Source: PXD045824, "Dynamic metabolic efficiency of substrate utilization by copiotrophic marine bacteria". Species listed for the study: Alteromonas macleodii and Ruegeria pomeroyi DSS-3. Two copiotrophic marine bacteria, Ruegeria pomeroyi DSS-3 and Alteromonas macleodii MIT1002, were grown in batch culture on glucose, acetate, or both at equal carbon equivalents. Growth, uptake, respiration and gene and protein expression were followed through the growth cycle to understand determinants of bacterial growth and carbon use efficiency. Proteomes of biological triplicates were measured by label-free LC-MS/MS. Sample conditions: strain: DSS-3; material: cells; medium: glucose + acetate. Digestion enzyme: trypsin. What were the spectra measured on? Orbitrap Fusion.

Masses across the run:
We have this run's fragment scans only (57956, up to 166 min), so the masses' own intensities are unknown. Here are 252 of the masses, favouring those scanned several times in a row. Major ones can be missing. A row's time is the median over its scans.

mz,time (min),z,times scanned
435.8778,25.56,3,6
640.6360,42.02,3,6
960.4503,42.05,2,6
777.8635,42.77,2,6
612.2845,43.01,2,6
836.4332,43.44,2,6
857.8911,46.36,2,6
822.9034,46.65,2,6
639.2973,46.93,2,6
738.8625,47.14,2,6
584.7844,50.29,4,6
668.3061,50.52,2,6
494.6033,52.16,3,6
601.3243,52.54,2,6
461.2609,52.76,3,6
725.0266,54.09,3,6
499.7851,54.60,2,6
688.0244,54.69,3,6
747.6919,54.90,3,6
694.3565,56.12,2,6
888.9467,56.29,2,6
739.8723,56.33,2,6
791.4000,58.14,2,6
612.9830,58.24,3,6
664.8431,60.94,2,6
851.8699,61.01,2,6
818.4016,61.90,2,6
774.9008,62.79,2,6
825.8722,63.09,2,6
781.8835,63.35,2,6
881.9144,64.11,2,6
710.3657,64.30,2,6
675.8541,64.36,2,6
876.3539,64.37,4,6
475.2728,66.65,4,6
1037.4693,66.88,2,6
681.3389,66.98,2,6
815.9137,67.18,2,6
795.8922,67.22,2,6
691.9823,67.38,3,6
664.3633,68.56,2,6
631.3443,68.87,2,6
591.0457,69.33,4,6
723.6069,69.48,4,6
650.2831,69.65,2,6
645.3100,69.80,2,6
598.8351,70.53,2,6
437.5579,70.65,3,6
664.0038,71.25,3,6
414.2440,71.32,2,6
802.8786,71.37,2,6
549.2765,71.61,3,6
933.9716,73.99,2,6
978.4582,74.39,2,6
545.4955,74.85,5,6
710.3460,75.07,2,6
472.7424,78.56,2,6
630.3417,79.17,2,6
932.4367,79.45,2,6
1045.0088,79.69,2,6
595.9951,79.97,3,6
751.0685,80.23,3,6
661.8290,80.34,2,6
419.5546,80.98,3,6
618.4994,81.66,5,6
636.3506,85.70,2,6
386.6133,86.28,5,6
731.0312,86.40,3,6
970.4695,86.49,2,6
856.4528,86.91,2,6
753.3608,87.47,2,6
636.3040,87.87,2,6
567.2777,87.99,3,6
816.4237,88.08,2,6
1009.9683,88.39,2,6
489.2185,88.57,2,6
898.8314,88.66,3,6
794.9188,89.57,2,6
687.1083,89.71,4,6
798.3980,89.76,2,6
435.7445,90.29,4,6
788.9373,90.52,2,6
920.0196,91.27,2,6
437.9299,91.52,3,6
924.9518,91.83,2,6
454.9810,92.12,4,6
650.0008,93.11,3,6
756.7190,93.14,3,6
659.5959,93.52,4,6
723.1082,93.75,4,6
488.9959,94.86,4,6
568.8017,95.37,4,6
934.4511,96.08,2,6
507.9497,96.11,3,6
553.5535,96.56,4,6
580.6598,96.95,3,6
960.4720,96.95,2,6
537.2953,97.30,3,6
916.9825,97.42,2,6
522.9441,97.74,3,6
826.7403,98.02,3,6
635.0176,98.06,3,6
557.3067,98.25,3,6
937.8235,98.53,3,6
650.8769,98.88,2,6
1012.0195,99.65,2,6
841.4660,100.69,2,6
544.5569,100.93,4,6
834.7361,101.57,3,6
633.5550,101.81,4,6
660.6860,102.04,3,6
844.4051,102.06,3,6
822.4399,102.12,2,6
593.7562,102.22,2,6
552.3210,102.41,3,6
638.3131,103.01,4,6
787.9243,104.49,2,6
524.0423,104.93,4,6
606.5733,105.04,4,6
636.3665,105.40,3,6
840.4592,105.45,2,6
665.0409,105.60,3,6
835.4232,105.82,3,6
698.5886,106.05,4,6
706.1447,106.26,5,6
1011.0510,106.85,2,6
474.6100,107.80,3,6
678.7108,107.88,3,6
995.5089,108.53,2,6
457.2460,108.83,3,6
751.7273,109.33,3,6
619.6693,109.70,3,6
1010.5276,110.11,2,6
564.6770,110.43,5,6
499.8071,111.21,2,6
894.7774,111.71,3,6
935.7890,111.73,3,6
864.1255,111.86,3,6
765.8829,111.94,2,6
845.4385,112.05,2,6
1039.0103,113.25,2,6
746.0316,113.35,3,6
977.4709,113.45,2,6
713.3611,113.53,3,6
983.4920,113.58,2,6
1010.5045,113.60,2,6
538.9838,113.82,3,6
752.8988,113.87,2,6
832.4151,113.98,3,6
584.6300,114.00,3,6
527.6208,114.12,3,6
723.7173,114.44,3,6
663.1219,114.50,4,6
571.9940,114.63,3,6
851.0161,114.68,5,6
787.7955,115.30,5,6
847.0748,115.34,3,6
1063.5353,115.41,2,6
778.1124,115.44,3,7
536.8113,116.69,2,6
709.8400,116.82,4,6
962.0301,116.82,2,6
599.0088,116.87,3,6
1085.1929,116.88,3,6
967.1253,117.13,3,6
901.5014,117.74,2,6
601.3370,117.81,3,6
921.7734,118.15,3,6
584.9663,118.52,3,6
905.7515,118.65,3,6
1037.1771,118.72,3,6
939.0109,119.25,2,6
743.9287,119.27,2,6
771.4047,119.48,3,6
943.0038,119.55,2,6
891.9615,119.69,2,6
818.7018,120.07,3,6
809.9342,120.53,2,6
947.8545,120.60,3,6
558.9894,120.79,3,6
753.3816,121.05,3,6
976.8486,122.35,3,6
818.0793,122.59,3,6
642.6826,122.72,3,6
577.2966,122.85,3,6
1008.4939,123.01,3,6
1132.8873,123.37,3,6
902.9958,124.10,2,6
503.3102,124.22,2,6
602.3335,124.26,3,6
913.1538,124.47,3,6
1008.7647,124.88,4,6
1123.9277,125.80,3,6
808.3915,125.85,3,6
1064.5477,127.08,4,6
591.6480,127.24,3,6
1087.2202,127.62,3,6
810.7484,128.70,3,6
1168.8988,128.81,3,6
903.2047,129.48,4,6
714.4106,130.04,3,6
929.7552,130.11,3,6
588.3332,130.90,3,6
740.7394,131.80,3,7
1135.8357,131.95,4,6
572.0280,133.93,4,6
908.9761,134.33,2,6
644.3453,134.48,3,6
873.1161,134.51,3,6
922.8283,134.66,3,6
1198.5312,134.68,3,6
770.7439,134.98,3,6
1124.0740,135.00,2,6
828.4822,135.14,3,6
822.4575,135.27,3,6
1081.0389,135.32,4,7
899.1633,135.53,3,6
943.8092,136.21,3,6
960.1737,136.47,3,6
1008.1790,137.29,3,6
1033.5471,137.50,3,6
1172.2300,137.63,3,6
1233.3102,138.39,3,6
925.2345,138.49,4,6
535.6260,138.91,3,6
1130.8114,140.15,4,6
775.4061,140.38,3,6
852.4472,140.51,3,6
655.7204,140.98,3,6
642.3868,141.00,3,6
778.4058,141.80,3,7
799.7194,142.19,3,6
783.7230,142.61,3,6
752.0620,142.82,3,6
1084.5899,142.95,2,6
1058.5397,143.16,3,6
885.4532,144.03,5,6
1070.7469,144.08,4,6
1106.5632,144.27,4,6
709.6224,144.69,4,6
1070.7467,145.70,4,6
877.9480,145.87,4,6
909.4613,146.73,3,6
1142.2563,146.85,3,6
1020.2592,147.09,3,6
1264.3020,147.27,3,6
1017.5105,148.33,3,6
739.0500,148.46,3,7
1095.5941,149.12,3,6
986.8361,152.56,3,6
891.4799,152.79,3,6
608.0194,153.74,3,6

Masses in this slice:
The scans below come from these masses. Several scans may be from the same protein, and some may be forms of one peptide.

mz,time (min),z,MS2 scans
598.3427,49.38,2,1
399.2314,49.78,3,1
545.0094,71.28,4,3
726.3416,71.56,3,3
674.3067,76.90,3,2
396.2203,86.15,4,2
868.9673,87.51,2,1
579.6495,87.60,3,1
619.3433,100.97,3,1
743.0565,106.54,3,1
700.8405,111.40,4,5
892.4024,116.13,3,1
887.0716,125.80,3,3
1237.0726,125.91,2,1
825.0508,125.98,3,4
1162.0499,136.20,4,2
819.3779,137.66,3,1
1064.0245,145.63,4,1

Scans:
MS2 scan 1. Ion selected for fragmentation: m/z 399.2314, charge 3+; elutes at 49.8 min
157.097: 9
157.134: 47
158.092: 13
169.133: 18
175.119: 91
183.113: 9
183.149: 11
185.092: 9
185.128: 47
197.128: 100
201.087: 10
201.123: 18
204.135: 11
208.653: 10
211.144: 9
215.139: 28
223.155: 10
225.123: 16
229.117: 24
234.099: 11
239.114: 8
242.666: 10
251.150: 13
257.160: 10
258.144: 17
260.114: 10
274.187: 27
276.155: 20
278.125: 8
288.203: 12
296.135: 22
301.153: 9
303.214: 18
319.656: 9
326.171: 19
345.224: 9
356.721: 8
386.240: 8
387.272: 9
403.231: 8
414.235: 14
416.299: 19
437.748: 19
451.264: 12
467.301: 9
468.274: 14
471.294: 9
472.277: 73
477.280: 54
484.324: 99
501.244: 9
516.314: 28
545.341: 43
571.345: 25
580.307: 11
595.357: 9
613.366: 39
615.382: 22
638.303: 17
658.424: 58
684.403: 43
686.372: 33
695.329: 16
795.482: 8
Sequence: ELGTHLELKR
Chance of being right: 0.99
Alternatives: -
Peak annotations:
175.119,y(1)
303.214,y(2)
416.299,y(3)
208.653,y(3)²⁺
545.341,y(4)
658.424,y(5)
795.482,y(6)
477.280,y(8)²⁺
158.092,y(1)-NH3
468.274,y(8)-H2O²⁺
225.123,b(2)-H2O
215.139,a(2)
278.125,int GTH-H2O
296.135,int GTH

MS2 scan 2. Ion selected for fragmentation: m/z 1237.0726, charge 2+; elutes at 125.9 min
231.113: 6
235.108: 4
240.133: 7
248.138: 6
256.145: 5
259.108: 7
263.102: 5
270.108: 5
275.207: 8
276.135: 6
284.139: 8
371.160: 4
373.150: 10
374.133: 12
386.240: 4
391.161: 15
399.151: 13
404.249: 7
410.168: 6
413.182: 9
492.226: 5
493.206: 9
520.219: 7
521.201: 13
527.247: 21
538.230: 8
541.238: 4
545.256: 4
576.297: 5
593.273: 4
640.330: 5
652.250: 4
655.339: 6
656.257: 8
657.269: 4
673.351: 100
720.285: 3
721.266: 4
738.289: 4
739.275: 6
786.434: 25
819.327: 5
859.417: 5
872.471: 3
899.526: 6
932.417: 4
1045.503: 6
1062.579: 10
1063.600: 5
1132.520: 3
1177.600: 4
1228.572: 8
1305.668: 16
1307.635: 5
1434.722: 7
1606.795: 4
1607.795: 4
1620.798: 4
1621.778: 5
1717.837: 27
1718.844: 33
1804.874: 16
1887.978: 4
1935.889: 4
Sequence: QFDFMSPWEGADYILPGDEKK
Chance of being right: 0.99
Alternatives: -
Peak annotations:
275.207,y(2)
404.249,y(3)
576.297,y(5)
673.351,y(6)
786.434,y(7)
899.526,y(8)
1062.579,y(9)
1177.600,y(10)
1305.668,y(12)
1434.722,y(13)
1620.798,y(14)
1717.837,y(15)
859.417,y(15)²⁺
1804.874,y(16)
1935.889,y(17)
276.135,b(2)
391.161,b(3)
538.230,b(4)
386.240,y(3)-H2O
655.339,y(6)-H2O
259.108,b(2)-NH3
373.150,b(3)-H2O
374.133,b(3)-NH3
520.219,b(4)-H2O
521.201,b(4)-NH3
652.250,b(5)-NH3
738.289,b(6)-H2O
739.275,b(6)-NH3
248.138,a(2)
1228.572,prec-NH3²⁺
235.108,int FD-CO
256.145,int PW-CO
263.102,int FD
270.108,int PGD
284.139,int PW
399.151,int PGDE
410.168,int FDF
413.182,int PWE
527.247,int PGDEK
541.238,int PWEGA
1718.844,y(15) isotope

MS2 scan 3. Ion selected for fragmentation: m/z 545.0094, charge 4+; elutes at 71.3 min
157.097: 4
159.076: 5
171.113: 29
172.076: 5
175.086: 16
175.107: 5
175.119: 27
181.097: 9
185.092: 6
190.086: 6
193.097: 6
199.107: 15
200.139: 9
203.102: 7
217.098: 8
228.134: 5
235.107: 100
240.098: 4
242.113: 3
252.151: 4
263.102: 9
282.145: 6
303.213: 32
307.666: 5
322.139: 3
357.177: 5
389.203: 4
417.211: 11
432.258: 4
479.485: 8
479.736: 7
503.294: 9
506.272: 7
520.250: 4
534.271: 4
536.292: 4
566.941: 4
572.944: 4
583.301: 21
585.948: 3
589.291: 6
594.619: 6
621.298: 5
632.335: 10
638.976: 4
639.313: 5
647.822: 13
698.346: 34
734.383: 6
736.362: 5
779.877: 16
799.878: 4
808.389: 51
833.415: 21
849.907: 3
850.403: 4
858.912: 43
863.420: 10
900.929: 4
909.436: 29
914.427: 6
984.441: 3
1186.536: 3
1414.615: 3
Sequence: DFPTTGYTEVRYDEAEKR
Chance of being right: 0.99
Alternatives: -
Peak annotations:
175.119,y(1)
303.213,y(2)
432.258,y(3)
503.294,y(4)
252.151,y(4)²⁺
632.335,y(5)
583.301,y(9)²⁺
389.203,y(9)³⁺
647.822,y(10)²⁺
698.346,y(11)²⁺
779.877,y(12)²⁺
520.250,y(12)³⁺
808.389,y(13)²⁺
858.912,y(14)²⁺
572.944,y(14)³⁺
909.436,y(15)²⁺
638.976,y(16)³⁺
479.485,y(16)⁴⁺
263.102,b(2)
307.666,y(5)-H2O²⁺
639.313,y(10)-NH3²⁺
799.878,y(13)-NH3²⁺
849.907,y(14)-H2O²⁺
850.403,y(14)-NH3²⁺
900.929,y(15)-NH3²⁺
235.107,a(2)
159.076,int TG
171.113,int PT-CO
175.107,int TT-CO
181.097,int PT-H2O
185.092,int TT-H2O
199.107,int PT
203.102,int TT
322.139,int TGY
479.736,y(16)⁴⁺ isotope
Likely interfering peptide: NLELDAPYR (2+, m/z 545.78): b(2) 228.134, b(3) 357.177, y(4) 506.272, y(5) 621.298, y(6) 734.383, y(7) 863.420

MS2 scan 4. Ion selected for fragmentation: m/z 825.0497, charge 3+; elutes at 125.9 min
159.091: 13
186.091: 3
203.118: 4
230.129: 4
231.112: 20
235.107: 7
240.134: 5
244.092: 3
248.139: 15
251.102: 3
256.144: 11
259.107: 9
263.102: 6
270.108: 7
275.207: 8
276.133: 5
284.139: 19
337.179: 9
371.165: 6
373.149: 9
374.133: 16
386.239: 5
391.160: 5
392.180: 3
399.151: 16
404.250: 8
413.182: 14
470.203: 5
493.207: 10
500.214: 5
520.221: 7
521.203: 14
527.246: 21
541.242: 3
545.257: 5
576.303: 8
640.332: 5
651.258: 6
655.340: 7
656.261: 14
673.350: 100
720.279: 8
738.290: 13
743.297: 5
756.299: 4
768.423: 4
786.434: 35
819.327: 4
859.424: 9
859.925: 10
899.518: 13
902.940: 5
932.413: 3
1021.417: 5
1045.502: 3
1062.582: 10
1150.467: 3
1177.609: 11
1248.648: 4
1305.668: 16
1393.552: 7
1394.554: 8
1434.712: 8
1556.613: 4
Same neutral mass as scan 2, at another charge and at about the same time. Recurring here: that scan's y(6), y(7), y(8), y(9), y(10), y(12), y(13) and y(15)²⁺.
Sequence: QFDFMSPWEGADYILPGDEKK
Chance of being right: 0.99
Alternatives: -
Peak annotations:
275.207,y(2)
404.250,y(3)
576.303,y(5)
673.350,y(6)
337.179,y(6)²⁺
786.434,y(7)
899.518,y(8)
1062.582,y(9)
1177.609,y(10)
1248.648,y(11)
1305.668,y(12)
1434.712,y(13)
859.424,y(15)²⁺
902.940,y(16)²⁺
276.133,b(2)
391.160,b(3)
756.299,b(6)
386.239,y(3)-H2O
655.340,y(6)-H2O
768.423,y(7)-H2O
259.107,b(2)-NH3
373.149,b(3)-H2O
374.133,b(3)-NH3
520.221,b(4)-H2O
521.203,b(4)-NH3
651.258,b(5)-H2O
738.290,b(6)-H2O
1021.417,b(8)-H2O
1150.467,b(9)-H2O
1393.552,b(12)-H2O
1556.613,b(13)-H2O
248.139,a(2)
235.107,int FD-CO
244.092,int GAD
256.144,int PW-CO
263.102,int FD
270.108,int PGD
284.139,int PW
392.180,int DYI
399.151,int PGDE
413.182,int PWE
470.203,int PWEG
500.214,int SPWE
527.246,int PGDEK
541.242,int PWEGA
159.091,immonium W
859.925,y(15)²⁺ isotope
1394.554,b(12)-H2O isotope

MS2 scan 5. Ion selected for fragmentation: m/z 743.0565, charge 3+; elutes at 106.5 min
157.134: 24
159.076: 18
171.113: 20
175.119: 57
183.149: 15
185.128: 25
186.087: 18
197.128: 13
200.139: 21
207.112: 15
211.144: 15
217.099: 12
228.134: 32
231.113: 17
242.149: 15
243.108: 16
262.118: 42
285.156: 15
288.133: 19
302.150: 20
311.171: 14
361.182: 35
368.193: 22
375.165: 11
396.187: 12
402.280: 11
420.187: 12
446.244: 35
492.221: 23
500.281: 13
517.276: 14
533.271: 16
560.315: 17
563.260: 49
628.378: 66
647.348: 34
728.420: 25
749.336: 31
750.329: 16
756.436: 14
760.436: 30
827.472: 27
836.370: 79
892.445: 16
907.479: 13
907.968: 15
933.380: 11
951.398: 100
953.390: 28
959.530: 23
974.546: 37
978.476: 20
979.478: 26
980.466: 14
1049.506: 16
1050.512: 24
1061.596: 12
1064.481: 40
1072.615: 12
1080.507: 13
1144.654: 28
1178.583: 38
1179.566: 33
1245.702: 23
Sequence: unidentified
Part of the spectrum fits: GGLGQGADDPLTGLFAQPEVRK (3+, m/z 742.72): b(3) 228.134, b(4) 285.156, y(3) 402.280, y(5) 628.378, y(6) 756.436, y(7) 827.472, y(8) 974.546, y(10) 1144.654, y(11) 1245.702

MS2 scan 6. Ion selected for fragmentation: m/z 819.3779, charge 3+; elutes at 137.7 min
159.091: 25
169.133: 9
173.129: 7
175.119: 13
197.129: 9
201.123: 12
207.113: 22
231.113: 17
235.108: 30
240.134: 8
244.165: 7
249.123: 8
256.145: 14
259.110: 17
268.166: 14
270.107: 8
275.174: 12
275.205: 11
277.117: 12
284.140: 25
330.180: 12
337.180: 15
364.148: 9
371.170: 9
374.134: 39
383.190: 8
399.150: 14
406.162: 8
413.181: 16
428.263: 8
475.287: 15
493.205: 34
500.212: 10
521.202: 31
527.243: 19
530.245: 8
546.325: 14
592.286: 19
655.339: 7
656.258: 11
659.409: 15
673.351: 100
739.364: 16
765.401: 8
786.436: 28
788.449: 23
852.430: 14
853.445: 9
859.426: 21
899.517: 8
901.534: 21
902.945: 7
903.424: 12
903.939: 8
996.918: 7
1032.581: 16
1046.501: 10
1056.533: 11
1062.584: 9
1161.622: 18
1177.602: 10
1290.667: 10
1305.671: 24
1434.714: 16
Compared with scan 4, the neutral mass is about 17.02 Da lighter. The peaks in common include that scan's y(7), y(8), y(9), y(10), y(12), y(13), y(15)²⁺ and y(16)²⁺. Moved by the same mass: that scan's b(2) to 259.110.
Sequence: (pyro)-QFDFMSPWEGADYILPGDEKK
Chance of being right: 0.99
Alternatives: -
Peak annotations:
275.205,y(2)
673.351,y(6)
337.180,y(6)²⁺
786.436,y(7)
899.517,y(8)
1062.584,y(9)
1177.602,y(10)
1305.671,y(12)
1434.714,y(13)
859.426,y(15)²⁺
902.945,y(16)²⁺
259.110,b(2)
374.134,b(3)
521.202,b(4)
655.339,y(6)-H2O
231.113,a(2)
493.205,a(4)
268.166,int LPG
270.107,int PGD
371.170,int SPW
383.190,int LPGD
399.150,int PGDE
413.181,int PWE
500.212,int SPWE
527.243,int PGDEK
159.091,immonium W
Likely interfering peptide: ISFEEMLELASLGAK (2+, m/z 819.43): b(2) 201.123, y(3) 275.174, y(5) 475.287, y(6) 546.325, y(7) 659.409, y(8) 788.449, y(9) 901.534, y(10) 1032.581, y(11) 1161.622, y(12) 1290.667

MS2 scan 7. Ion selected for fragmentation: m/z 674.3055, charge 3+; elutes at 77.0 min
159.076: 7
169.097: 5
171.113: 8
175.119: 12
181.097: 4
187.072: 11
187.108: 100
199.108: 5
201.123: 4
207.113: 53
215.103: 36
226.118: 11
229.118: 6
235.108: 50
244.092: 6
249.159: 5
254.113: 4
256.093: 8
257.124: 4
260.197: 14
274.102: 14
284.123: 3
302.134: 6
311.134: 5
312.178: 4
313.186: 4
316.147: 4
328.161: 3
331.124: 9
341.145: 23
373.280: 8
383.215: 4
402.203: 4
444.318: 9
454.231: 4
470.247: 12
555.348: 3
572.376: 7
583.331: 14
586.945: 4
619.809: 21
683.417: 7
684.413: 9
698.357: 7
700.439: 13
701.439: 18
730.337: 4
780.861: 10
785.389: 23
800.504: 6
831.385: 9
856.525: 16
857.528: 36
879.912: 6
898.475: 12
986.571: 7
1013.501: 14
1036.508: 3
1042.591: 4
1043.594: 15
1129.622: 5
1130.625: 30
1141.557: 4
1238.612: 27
Compared with scan 3, this peptide measures about 156.11 Da lighter. Moved by the same mass, divided by the ion's charge: scan 3's y(13)²⁺ to 730.337 (y(12)²⁺ here), y(14)²⁺ to 780.861 (y(13)²⁺ here), y(15)²⁺ to 831.385 (y(14)²⁺ here), y(16)³⁺ to 586.945 (y(15)³⁺ here).
Sequence: DFPTTGYTEVRYDEAEK
Chance of being right: 0.90
Alternatives: -
Peak annotations:
730.337,y(12)²⁺
780.861,y(13)²⁺
831.385,y(14)²⁺
879.912,y(15)²⁺
586.945,y(15)³⁺
235.108,a(2)
Likely interfering peptide: AYLDSAGTPQDISDISAHR (3+, m/z 672.99): y(1) 175.119, y(2) 312.178, y(3) 383.215, y(4) 470.247, y(5) 583.331, y(6) 698.357, y(7) 785.389, y(8) 898.475, y(9) 1013.501, y(10) 1141.557, y(11) 1238.612

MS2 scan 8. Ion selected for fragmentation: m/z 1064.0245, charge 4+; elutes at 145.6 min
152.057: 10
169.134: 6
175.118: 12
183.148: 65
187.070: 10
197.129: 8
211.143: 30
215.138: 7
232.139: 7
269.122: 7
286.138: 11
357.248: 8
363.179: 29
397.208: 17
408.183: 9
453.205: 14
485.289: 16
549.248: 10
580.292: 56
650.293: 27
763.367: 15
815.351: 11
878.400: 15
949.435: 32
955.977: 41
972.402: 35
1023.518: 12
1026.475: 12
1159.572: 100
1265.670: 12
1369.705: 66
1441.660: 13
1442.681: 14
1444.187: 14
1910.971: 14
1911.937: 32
Sequence: unidentified

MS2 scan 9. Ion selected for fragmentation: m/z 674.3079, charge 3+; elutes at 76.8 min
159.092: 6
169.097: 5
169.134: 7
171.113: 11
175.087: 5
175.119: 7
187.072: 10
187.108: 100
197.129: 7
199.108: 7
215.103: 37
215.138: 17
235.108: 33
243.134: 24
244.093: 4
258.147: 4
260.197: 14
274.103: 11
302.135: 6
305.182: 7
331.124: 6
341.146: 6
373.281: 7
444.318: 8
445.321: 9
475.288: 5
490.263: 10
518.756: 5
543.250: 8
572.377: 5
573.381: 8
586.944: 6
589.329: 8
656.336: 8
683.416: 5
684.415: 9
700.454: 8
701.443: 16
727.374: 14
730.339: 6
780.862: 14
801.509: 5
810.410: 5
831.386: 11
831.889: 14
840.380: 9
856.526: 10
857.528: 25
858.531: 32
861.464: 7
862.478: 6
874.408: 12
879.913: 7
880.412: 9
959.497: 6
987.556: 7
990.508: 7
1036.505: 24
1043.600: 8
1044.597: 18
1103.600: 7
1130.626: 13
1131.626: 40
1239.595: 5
Same precursor as scan 7 and at about the same time. Shared peaks include scan 7's y(12)²⁺, y(13)²⁺, y(14)²⁺, y(15)²⁺ and y(15)³⁺.
Sequence: DFPTTGYTEVRYDEAEK
Chance of being right: 0.90
Alternatives: -
Peak annotations:
1239.595,y(10)
730.339,y(12)²⁺
780.862,y(13)²⁺
831.386,y(14)²⁺
879.913,y(15)²⁺
586.944,y(15)³⁺
258.147,y(2)-H2O
235.108,a(2)
831.889,y(14)²⁺ isotope
880.412,y(15)²⁺ isotope
Likely interfering peptide: RGEAELAM(ox)LPVENTTYGR (3+, m/z 675.00): y(1) 175.119, b(5) 543.250, b(6) 656.336, b(7) 727.374, y(7) 840.380, b(8) 874.408, y(9) 1036.505

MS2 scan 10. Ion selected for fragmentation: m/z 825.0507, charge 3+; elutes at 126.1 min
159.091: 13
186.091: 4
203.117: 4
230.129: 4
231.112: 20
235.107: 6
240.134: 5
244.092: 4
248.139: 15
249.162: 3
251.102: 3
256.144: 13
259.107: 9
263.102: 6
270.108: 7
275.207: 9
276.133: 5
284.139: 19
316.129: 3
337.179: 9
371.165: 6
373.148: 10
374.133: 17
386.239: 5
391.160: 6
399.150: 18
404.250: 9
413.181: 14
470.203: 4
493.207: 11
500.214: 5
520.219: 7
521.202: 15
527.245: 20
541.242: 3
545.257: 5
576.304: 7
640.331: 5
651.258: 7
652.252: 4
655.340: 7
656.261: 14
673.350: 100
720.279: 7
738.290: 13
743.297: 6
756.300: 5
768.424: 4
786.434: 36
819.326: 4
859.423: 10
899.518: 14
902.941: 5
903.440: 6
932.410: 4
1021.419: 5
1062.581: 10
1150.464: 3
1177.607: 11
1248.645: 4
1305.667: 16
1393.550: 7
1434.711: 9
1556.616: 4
Same neutral mass as scan 2, in a different charge state and at about the same time. Shared peaks include that scan's y(6), y(7), y(8), y(9), y(10), y(12), y(13) and y(15)²⁺.
Sequence: QFDFMSPWEGADYILPGDEKK
Chance of being right: 0.99
Alternatives: -
Peak annotations:
275.207,y(2)
404.250,y(3)
576.304,y(5)
673.350,y(6)
337.179,y(6)²⁺
786.434,y(7)
899.518,y(8)
1062.581,y(9)
1177.607,y(10)
1248.645,y(11)
1305.667,y(12)
1434.711,y(13)
859.423,y(15)²⁺
902.941,y(16)²⁺
276.133,b(2)
391.160,b(3)
756.300,b(6)
386.239,y(3)-H2O
655.340,y(6)-H2O
768.424,y(7)-H2O
259.107,b(2)-NH3
373.148,b(3)-H2O
374.133,b(3)-NH3
520.219,b(4)-H2O
521.202,b(4)-NH3
651.258,b(5)-H2O
738.290,b(6)-H2O
1021.419,b(8)-H2O
1150.464,b(9)-H2O
1393.550,b(12)-H2O
1556.616,b(13)-H2O
248.139,a(2)
235.107,int FD-CO
244.092,int GAD
256.144,int PW-CO
263.102,int FD
270.108,int PGD
284.139,int PW
316.129,int WE
399.150,int PGDE
413.181,int PWE
470.203,int PWEG
500.214,int SPWE
527.245,int PGDEK
541.242,int PWEGA
159.091,immonium W
903.440,y(16)²⁺ isotope

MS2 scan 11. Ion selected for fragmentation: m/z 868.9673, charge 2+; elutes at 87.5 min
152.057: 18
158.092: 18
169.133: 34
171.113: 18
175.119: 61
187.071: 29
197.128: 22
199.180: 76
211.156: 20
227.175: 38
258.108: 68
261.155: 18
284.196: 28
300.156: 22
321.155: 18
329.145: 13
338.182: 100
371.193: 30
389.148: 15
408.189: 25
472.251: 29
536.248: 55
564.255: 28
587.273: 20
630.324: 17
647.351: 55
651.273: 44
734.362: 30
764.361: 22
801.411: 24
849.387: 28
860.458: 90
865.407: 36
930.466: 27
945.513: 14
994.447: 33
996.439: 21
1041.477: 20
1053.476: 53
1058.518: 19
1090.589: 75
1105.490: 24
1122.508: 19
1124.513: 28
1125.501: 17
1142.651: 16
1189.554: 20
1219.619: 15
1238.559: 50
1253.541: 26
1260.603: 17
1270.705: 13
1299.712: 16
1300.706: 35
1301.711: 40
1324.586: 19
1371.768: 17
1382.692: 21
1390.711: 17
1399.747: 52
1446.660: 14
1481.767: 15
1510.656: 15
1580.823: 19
Sequence: RVVYEPVSLVQEYR
Chance of being right: 0.99
Alternatives: -
Peak annotations:
175.119,y(1)
338.182,y(2)
1090.589,y(9)
1219.619,y(10)
1382.692,y(11)
1481.767,y(12)
1580.823,y(13)
647.351,b(5)
1142.651,b(10)
1270.705,b(11)
1399.747,b(12)
158.092,y(1)-NH3
321.155,y(2)-NH3
630.324,b(5)-NH3
1371.768,a(12)
860.458,prec-NH3²⁺
Likely interfering peptide: LLGEAMQETIDGAM(ox)NK (2+, m/z 868.91): b(2) 227.175, y(2) 261.155, b(3) 284.196, y(3) 408.189, y(5) 536.248, y(6) 651.273, y(7) 764.361, y(8) 865.407, y(9) 994.447, y(10) 1122.508, y(11) 1253.541, y(12) 1324.586, y(14) 1510.656

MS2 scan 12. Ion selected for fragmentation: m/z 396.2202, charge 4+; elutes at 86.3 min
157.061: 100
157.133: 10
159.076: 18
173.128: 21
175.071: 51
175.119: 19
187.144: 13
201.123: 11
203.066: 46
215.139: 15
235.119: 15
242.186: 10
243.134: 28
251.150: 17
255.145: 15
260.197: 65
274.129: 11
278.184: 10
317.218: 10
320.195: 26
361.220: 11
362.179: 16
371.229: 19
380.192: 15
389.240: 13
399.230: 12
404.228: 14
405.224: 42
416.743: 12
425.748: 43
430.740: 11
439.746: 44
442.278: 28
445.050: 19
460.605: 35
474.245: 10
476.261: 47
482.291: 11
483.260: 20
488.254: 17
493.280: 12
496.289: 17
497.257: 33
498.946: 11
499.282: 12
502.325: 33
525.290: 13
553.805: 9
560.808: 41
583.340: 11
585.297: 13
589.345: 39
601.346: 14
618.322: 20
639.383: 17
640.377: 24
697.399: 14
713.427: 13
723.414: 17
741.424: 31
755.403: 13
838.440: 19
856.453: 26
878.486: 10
Sequence: SDALRELGTHLELK
Chance of being right: 0.99
Alternatives: -
Peak annotations:
260.197,y(2)
389.240,y(3)
502.325,y(4)
639.383,y(5)
320.195,y(5)²⁺
399.230,y(7)²⁺
460.605,y(12)³⁺
498.946,y(13)³⁺
203.066,b(2)
242.186,y(2)-H2O
371.229,y(3)-H2O
175.071,a(2)
362.179,int HLE-H2O
380.192,int HLE
493.280,int HLEL
499.282,y(13)³⁺ isotope

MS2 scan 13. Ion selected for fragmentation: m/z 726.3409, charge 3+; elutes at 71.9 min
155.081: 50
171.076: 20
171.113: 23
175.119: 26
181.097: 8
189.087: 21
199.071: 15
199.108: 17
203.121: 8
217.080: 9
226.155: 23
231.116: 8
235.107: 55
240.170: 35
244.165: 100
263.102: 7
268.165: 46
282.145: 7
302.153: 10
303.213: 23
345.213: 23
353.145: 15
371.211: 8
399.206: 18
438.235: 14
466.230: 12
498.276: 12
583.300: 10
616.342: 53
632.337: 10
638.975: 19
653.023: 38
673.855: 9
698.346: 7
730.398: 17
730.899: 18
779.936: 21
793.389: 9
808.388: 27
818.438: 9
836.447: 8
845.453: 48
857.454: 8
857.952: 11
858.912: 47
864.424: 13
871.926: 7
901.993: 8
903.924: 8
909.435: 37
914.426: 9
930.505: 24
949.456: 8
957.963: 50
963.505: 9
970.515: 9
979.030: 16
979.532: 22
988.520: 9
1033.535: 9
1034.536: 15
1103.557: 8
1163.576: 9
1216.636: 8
Same neutral mass as scan 3, at another charge. Shared peaks include that scan's y(2), y(5), y(9)²⁺, y(11)²⁺, y(13)²⁺, y(14)²⁺, y(15)²⁺ and y(16)³⁺.
Sequence: DFPTTGYTEVRYDEAEKR
Chance of being right: 0.99
Alternatives: -
Peak annotations:
175.119,y(1)
303.213,y(2)
632.337,y(5)
583.300,y(9)²⁺
698.346,y(11)²⁺
808.388,y(13)²⁺
858.912,y(14)²⁺
909.435,y(15)²⁺
957.963,y(16)²⁺
638.975,y(16)³⁺
263.102,b(2)
949.456,y(16)-NH3²⁺
235.107,a(2)

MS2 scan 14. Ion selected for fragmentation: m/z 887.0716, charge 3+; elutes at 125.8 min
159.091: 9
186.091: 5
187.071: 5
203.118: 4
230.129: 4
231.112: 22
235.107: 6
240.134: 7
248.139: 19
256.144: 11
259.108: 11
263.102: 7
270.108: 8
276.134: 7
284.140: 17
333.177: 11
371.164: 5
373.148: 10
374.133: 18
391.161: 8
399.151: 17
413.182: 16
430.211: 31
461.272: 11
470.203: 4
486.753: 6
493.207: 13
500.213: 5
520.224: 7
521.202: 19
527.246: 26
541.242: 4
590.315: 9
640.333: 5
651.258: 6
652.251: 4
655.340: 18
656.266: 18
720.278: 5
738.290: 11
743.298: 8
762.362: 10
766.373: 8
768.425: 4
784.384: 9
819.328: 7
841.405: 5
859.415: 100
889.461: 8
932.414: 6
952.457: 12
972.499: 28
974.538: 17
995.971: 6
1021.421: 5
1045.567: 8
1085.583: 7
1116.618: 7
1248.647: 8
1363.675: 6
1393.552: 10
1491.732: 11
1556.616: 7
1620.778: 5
Relative to scan 2, the neutral mass is about 186.06 Da heavier. The peaks in common include scan 2's b(2) and b(3). Moved by the same mass: that scan's y(2) to 461.272 (y(4) here), y(3) to 590.315 (y(5) here), y(5) to 762.362 (y(7) here), y(6) to 859.415 (y(8) here), y(7) to 972.499 (y(9) here).
Sequence: QFDFMSPWEGADYILPGDEKKEG
Chance of being right: 0.99
Alternatives: -
Peak annotations:
333.177,y(3)
461.272,y(4)
590.315,y(5)
762.362,y(7)
859.415,y(8)
430.211,y(8)²⁺
972.499,y(9)
486.753,y(9)²⁺
1085.583,y(10)
1248.647,y(11)
1363.675,y(12)
1491.732,y(14)
1620.778,y(15)
952.457,y(17)²⁺
995.971,y(18)²⁺
276.134,b(2)
391.161,b(3)
187.071,y(2)-H2O
841.405,y(8)-H2O
259.108,b(2)-NH3
373.148,b(3)-H2O
374.133,b(3)-NH3
520.224,b(4)-H2O
521.202,b(4)-NH3
651.258,b(5)-H2O
738.290,b(6)-H2O
1021.421,b(8)-H2O
1393.552,b(12)-H2O
1556.616,b(13)-H2O
248.139,a(2)
235.107,int FD-CO
256.144,int PW-CO
263.102,int FD
270.108,int PGD
284.140,int PW
399.151,int PGDE
413.182,int PWE
470.203,int PWEG
500.213,int SPWE
527.246,int PGDEK
541.242,int PWEGA
655.340,int PGDEKK
656.266,int PWEGAD
159.091,immonium W

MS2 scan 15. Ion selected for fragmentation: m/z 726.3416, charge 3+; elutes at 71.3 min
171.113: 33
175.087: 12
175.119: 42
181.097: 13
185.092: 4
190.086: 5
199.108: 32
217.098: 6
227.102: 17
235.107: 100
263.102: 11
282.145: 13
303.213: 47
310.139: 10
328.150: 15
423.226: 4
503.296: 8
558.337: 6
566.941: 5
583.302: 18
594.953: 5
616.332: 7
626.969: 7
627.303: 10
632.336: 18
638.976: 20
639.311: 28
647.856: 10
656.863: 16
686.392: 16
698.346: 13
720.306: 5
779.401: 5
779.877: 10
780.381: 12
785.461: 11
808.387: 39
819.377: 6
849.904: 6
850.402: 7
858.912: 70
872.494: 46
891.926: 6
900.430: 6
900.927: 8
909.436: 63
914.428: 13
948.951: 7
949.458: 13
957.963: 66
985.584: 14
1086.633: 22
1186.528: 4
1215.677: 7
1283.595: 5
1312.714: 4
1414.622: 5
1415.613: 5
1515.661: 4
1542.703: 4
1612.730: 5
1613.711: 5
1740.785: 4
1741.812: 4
The same precursor as scan 13. The peaks in common include scan 13's y(5), y(9)²⁺, y(11)²⁺, y(13)²⁺, y(14)²⁺, y(15)²⁺, y(16)²⁺ and y(16)³⁺.
Sequence: DFPTTGYTEVRYDEAEKR
Chance of being right: 0.99
Alternatives: -
Peak annotations:
175.119,y(1)
303.213,y(2)
503.296,y(4)
632.336,y(5)
583.302,y(9)²⁺
698.346,y(11)²⁺
779.877,y(12)²⁺
808.387,y(13)²⁺
858.912,y(14)²⁺
909.436,y(15)²⁺
957.963,y(16)²⁺
638.976,y(16)³⁺
263.102,b(2)
639.311,y(10)-NH3²⁺
849.904,y(14)-H2O²⁺
850.402,y(14)-NH3²⁺
900.430,y(15)-H2O²⁺
900.927,y(15)-NH3²⁺
948.951,y(16)-H2O²⁺
949.458,y(16)-NH3²⁺
235.107,a(2)
171.113,int PT-CO
181.097,int PT-H2O
199.108,int PT
780.381,y(12)²⁺ isotope

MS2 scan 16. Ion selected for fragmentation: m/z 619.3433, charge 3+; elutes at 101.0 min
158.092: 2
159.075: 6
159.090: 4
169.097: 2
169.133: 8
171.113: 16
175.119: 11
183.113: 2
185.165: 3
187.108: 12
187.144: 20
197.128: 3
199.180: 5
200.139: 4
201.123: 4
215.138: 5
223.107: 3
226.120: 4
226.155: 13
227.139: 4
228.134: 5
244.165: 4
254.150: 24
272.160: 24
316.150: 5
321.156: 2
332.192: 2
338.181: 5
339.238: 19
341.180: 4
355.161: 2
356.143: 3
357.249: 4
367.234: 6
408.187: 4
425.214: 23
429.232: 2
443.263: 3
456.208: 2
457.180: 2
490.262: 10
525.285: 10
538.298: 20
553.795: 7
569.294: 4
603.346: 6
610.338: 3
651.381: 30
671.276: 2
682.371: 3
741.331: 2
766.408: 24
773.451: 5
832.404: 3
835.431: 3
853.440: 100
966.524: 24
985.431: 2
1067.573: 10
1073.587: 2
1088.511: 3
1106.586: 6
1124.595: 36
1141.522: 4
Sequence: unassigned
Part of the spectrum fits: IGTISDLISYR (2+, m/z 619.34): b(2) 171.113, y(1) 175.119, b(3) 272.160, y(2) 338.181, y(3) 425.214, y(4) 538.298, y(5) 651.381, y(6) 766.408, y(7) 853.440, y(8) 966.524, y(9) 1067.573, y(10) 1124.595

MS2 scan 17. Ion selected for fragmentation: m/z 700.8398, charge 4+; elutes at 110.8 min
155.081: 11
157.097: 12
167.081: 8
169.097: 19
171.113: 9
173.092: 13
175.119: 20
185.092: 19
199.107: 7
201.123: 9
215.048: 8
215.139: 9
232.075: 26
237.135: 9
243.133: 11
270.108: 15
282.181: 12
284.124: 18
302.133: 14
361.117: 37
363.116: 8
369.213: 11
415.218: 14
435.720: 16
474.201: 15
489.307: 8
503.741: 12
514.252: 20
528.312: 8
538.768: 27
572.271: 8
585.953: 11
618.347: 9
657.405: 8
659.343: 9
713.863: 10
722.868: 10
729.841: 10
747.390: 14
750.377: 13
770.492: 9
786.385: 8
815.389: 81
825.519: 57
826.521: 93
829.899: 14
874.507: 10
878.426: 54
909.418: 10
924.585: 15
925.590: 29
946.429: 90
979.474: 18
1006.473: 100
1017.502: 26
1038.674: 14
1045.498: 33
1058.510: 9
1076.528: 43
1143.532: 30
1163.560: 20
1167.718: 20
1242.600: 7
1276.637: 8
Sequence: VSIREDDMVPSITDVHPSANWFER
Chance of being right: 0.90
Alternatives: -
Peak annotations:
175.119,y(1)
909.418,y(7)
1006.473,y(8)
503.741,y(8)²⁺
1143.532,y(9)
572.271,y(9)²⁺
1242.600,y(10)
729.841,y(12)²⁺
786.385,y(13)²⁺
829.899,y(14)²⁺
878.426,y(15)²⁺
585.953,y(15)³⁺
815.389,b(7)
946.429,b(8)
1045.498,b(9)
169.097,b(2)-H2O
282.181,b(3)-H2O
514.252,b(9)-H2O²⁺
1017.502,a(9)
157.097,int PS-CO
167.081,int PS-H2O
185.092,int PS
201.123,int SI
215.139,int IT
237.135,int VH
Likely interfering peptide: ATEILMPALSPTMEEGTLAK (3+, m/z 701.69): b(2) 173.092, b(3) 302.133, b(4) 415.218, y(6) 618.347, b(6) 659.343, y(7) 747.390, y(9) 979.474, y(10) 1076.528, y(11) 1163.560, y(12) 1276.637

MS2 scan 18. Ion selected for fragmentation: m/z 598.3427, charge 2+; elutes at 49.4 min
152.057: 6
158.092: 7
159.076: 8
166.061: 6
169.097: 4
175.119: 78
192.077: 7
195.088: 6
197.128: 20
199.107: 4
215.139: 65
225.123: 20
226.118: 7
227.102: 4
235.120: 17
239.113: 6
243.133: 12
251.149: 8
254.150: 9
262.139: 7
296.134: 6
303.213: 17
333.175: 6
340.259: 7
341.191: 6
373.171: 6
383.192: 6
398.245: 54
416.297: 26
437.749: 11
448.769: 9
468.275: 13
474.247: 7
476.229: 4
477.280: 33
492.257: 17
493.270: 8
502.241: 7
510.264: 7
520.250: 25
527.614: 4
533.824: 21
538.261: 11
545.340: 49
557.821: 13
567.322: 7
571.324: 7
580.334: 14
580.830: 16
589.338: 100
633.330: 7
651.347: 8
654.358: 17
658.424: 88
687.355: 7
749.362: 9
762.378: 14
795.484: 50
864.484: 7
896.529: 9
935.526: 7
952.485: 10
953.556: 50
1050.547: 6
The same neutral mass as scan 1, in a different charge state and at about the same time. Shared peaks include that scan's y(1), y(2), y(3), y(4), y(5), y(6) and y(8)²⁺.
Sequence: ELGTHLELKR
Chance of being right: 0.99
Alternatives: -
Peak annotations:
175.119,y(1)
303.213,y(2)
416.297,y(3)
545.340,y(4)
658.424,y(5)
795.484,y(6)
398.245,y(6)²⁺
896.529,y(7)
448.769,y(7)²⁺
953.556,y(8)
477.280,y(8)²⁺
533.824,y(9)²⁺
243.133,b(2)
538.261,b(5)
651.347,b(6)
158.092,y(1)-NH3
468.275,y(8)-H2O²⁺
225.123,b(2)-H2O
383.192,b(4)-H2O
520.250,b(5)-H2O
633.330,b(6)-H2O
762.378,b(7)-H2O
215.139,a(2)
510.264,a(5)
589.338,prec-H2O²⁺
159.076,int GT
239.113,int TH
251.149,int HL
296.134,int GTH

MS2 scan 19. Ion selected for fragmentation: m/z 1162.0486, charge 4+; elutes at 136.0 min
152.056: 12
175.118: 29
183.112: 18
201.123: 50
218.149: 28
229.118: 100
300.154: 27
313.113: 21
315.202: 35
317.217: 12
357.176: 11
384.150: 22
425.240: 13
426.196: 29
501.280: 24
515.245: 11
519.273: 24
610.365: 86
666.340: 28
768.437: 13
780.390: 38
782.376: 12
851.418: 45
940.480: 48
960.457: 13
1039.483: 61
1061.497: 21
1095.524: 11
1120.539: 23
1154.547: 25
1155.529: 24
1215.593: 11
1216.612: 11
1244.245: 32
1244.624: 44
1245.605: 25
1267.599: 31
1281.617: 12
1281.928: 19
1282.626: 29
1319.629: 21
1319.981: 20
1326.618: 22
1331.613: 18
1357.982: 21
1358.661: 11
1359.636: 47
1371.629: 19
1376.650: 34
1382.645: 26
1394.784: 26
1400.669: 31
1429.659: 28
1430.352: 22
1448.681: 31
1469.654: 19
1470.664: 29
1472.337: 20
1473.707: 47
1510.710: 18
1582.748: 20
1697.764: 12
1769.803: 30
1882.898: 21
Sequence: no reliable match

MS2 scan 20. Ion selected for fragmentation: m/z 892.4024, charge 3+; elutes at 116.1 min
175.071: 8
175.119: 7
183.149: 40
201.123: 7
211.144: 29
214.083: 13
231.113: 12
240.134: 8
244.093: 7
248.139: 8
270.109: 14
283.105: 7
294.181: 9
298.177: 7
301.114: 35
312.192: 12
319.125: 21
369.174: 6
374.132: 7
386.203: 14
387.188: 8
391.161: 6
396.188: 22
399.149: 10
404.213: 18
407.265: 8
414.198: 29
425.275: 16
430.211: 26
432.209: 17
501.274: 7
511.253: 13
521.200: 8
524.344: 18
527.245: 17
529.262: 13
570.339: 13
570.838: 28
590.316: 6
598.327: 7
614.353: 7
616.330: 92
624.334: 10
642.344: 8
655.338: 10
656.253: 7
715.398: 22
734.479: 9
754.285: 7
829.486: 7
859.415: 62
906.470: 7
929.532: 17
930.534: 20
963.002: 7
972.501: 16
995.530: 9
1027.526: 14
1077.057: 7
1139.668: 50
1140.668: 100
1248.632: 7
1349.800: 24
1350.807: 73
Against scan 14, the neutral mass is about 15.99 Da heavier. Shared peaks include scan 14's b(3), y(5), y(8), y(8)²⁺ and y(9).
Sequence: QFDFM(ox)SPWEGADYILPGDEKKEG
Chance of being right: 0.60
Alternatives: -
Peak annotations:
590.316,y(5)
859.415,y(8)
430.211,y(8)²⁺
972.501,y(9)
391.161,b(3)
374.132,b(3)-NH3
521.200,b(4)-NH3
754.285,b(6)-H2O
248.139,a(2)
Likely interfering peptide: SSGSLPIPITIVPGDLSK (2+, m/z 891.01): b(2) 175.071, b(4) 319.125, b(5) 432.209, b(6) 529.262, y(6) 616.330, b(7) 642.344, y(7) 715.398, y(9) 929.532, y(11) 1139.668, y(13) 1349.800

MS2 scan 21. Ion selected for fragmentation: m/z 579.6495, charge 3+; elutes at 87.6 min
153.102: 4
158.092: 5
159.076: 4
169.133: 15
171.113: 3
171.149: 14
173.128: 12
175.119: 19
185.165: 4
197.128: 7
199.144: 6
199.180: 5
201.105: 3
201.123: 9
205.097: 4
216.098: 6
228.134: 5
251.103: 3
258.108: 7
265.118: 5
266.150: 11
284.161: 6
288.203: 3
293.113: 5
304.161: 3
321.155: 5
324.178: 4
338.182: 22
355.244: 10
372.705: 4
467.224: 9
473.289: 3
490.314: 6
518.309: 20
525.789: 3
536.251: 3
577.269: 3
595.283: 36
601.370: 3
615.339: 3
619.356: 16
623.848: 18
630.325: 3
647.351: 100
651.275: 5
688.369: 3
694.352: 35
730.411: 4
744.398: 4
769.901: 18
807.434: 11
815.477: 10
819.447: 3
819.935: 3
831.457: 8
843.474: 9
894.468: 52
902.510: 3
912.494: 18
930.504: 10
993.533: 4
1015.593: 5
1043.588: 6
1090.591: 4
Same neutral mass as scan 11, in a different charge state and at about the same time. Shared peaks include scan 11's b(5), y(1), y(2) and y(9).
Sequence: RVVYEPVSLVQEYR
Chance of being right: 0.99
Alternatives: -
Peak annotations:
175.119,y(1)
338.182,y(2)
467.224,y(3)
595.283,y(4)
694.352,y(5)
807.434,y(6)
894.468,y(7)
993.533,y(8)
1090.591,y(9)
355.244,b(3)
518.309,b(4)
647.351,b(5)
324.178,b(5)²⁺
744.398,b(6)
372.705,b(6)²⁺
843.474,b(7)
930.504,b(8)
1043.588,b(9)
158.092,y(1)-NH3
321.155,y(2)-NH3
577.269,y(4)-H2O
630.325,b(5)-NH3
912.494,b(8)-H2O
490.314,a(4)
619.356,a(5)
815.477,a(7)
902.510,a(8)
1015.593,a(9)
169.133,int PV-CO
171.149,int VV-CO
173.128,int SL-CO
197.128,int PV
199.144,int VV
201.123,int SL
228.134,int VQ
258.108,int QE
265.118,int YE-CO
266.150,int PVS-H2O
284.161,int PVS
293.113,int YE

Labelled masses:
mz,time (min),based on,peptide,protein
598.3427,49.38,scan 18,ELGTHLELKR,nuoC
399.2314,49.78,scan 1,ELGTHLELKR,nuoC
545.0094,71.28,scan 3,DFPTTGYTEVRYDEAEKR,nuoC
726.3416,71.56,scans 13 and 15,DFPTTGYTEVRYDEAEKR,nuoC
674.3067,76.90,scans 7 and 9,DFPTTGYTEVRYDEAEK,nuoC
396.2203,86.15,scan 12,SDALRELGTHLELK,nuoC
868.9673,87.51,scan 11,RVVYEPVSLVQEYR,nuoC
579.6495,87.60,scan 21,RVVYEPVSLVQEYR,nuoC
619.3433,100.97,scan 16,not assigned,-
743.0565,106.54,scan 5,not assigned,-
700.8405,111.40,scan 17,VSIREDDMVPSITDVHPSANWFER,nuoC
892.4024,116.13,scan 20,QFDFM(ox)SPWEGADYILPGDEKKEG (uncertain),"nuoC, if the peptide is right"
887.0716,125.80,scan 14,QFDFMSPWEGADYILPGDEKKEG,nuoC
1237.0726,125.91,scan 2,QFDFMSPWEGADYILPGDEKK,nuoC
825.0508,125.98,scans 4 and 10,QFDFMSPWEGADYILPGDEKK,nuoC
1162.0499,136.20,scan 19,not assigned,-
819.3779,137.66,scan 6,(pyro)-QFDFMSPWEGADYILPGDEKK,nuoC
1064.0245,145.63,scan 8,not assigned,-

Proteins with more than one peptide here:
- Scans 1, 2, 3, 4, 6, 7, 9, 10, 11, 12, 13, 14, 15, 17, 18 and 21: 8 peptides of NADH-quinone oxidoreductase subunit C (nuoC, Q5LPR5). These scans cover residues 2-16, 91-114 and 147-200 of its 200 residues. Scan 20 may belong here too.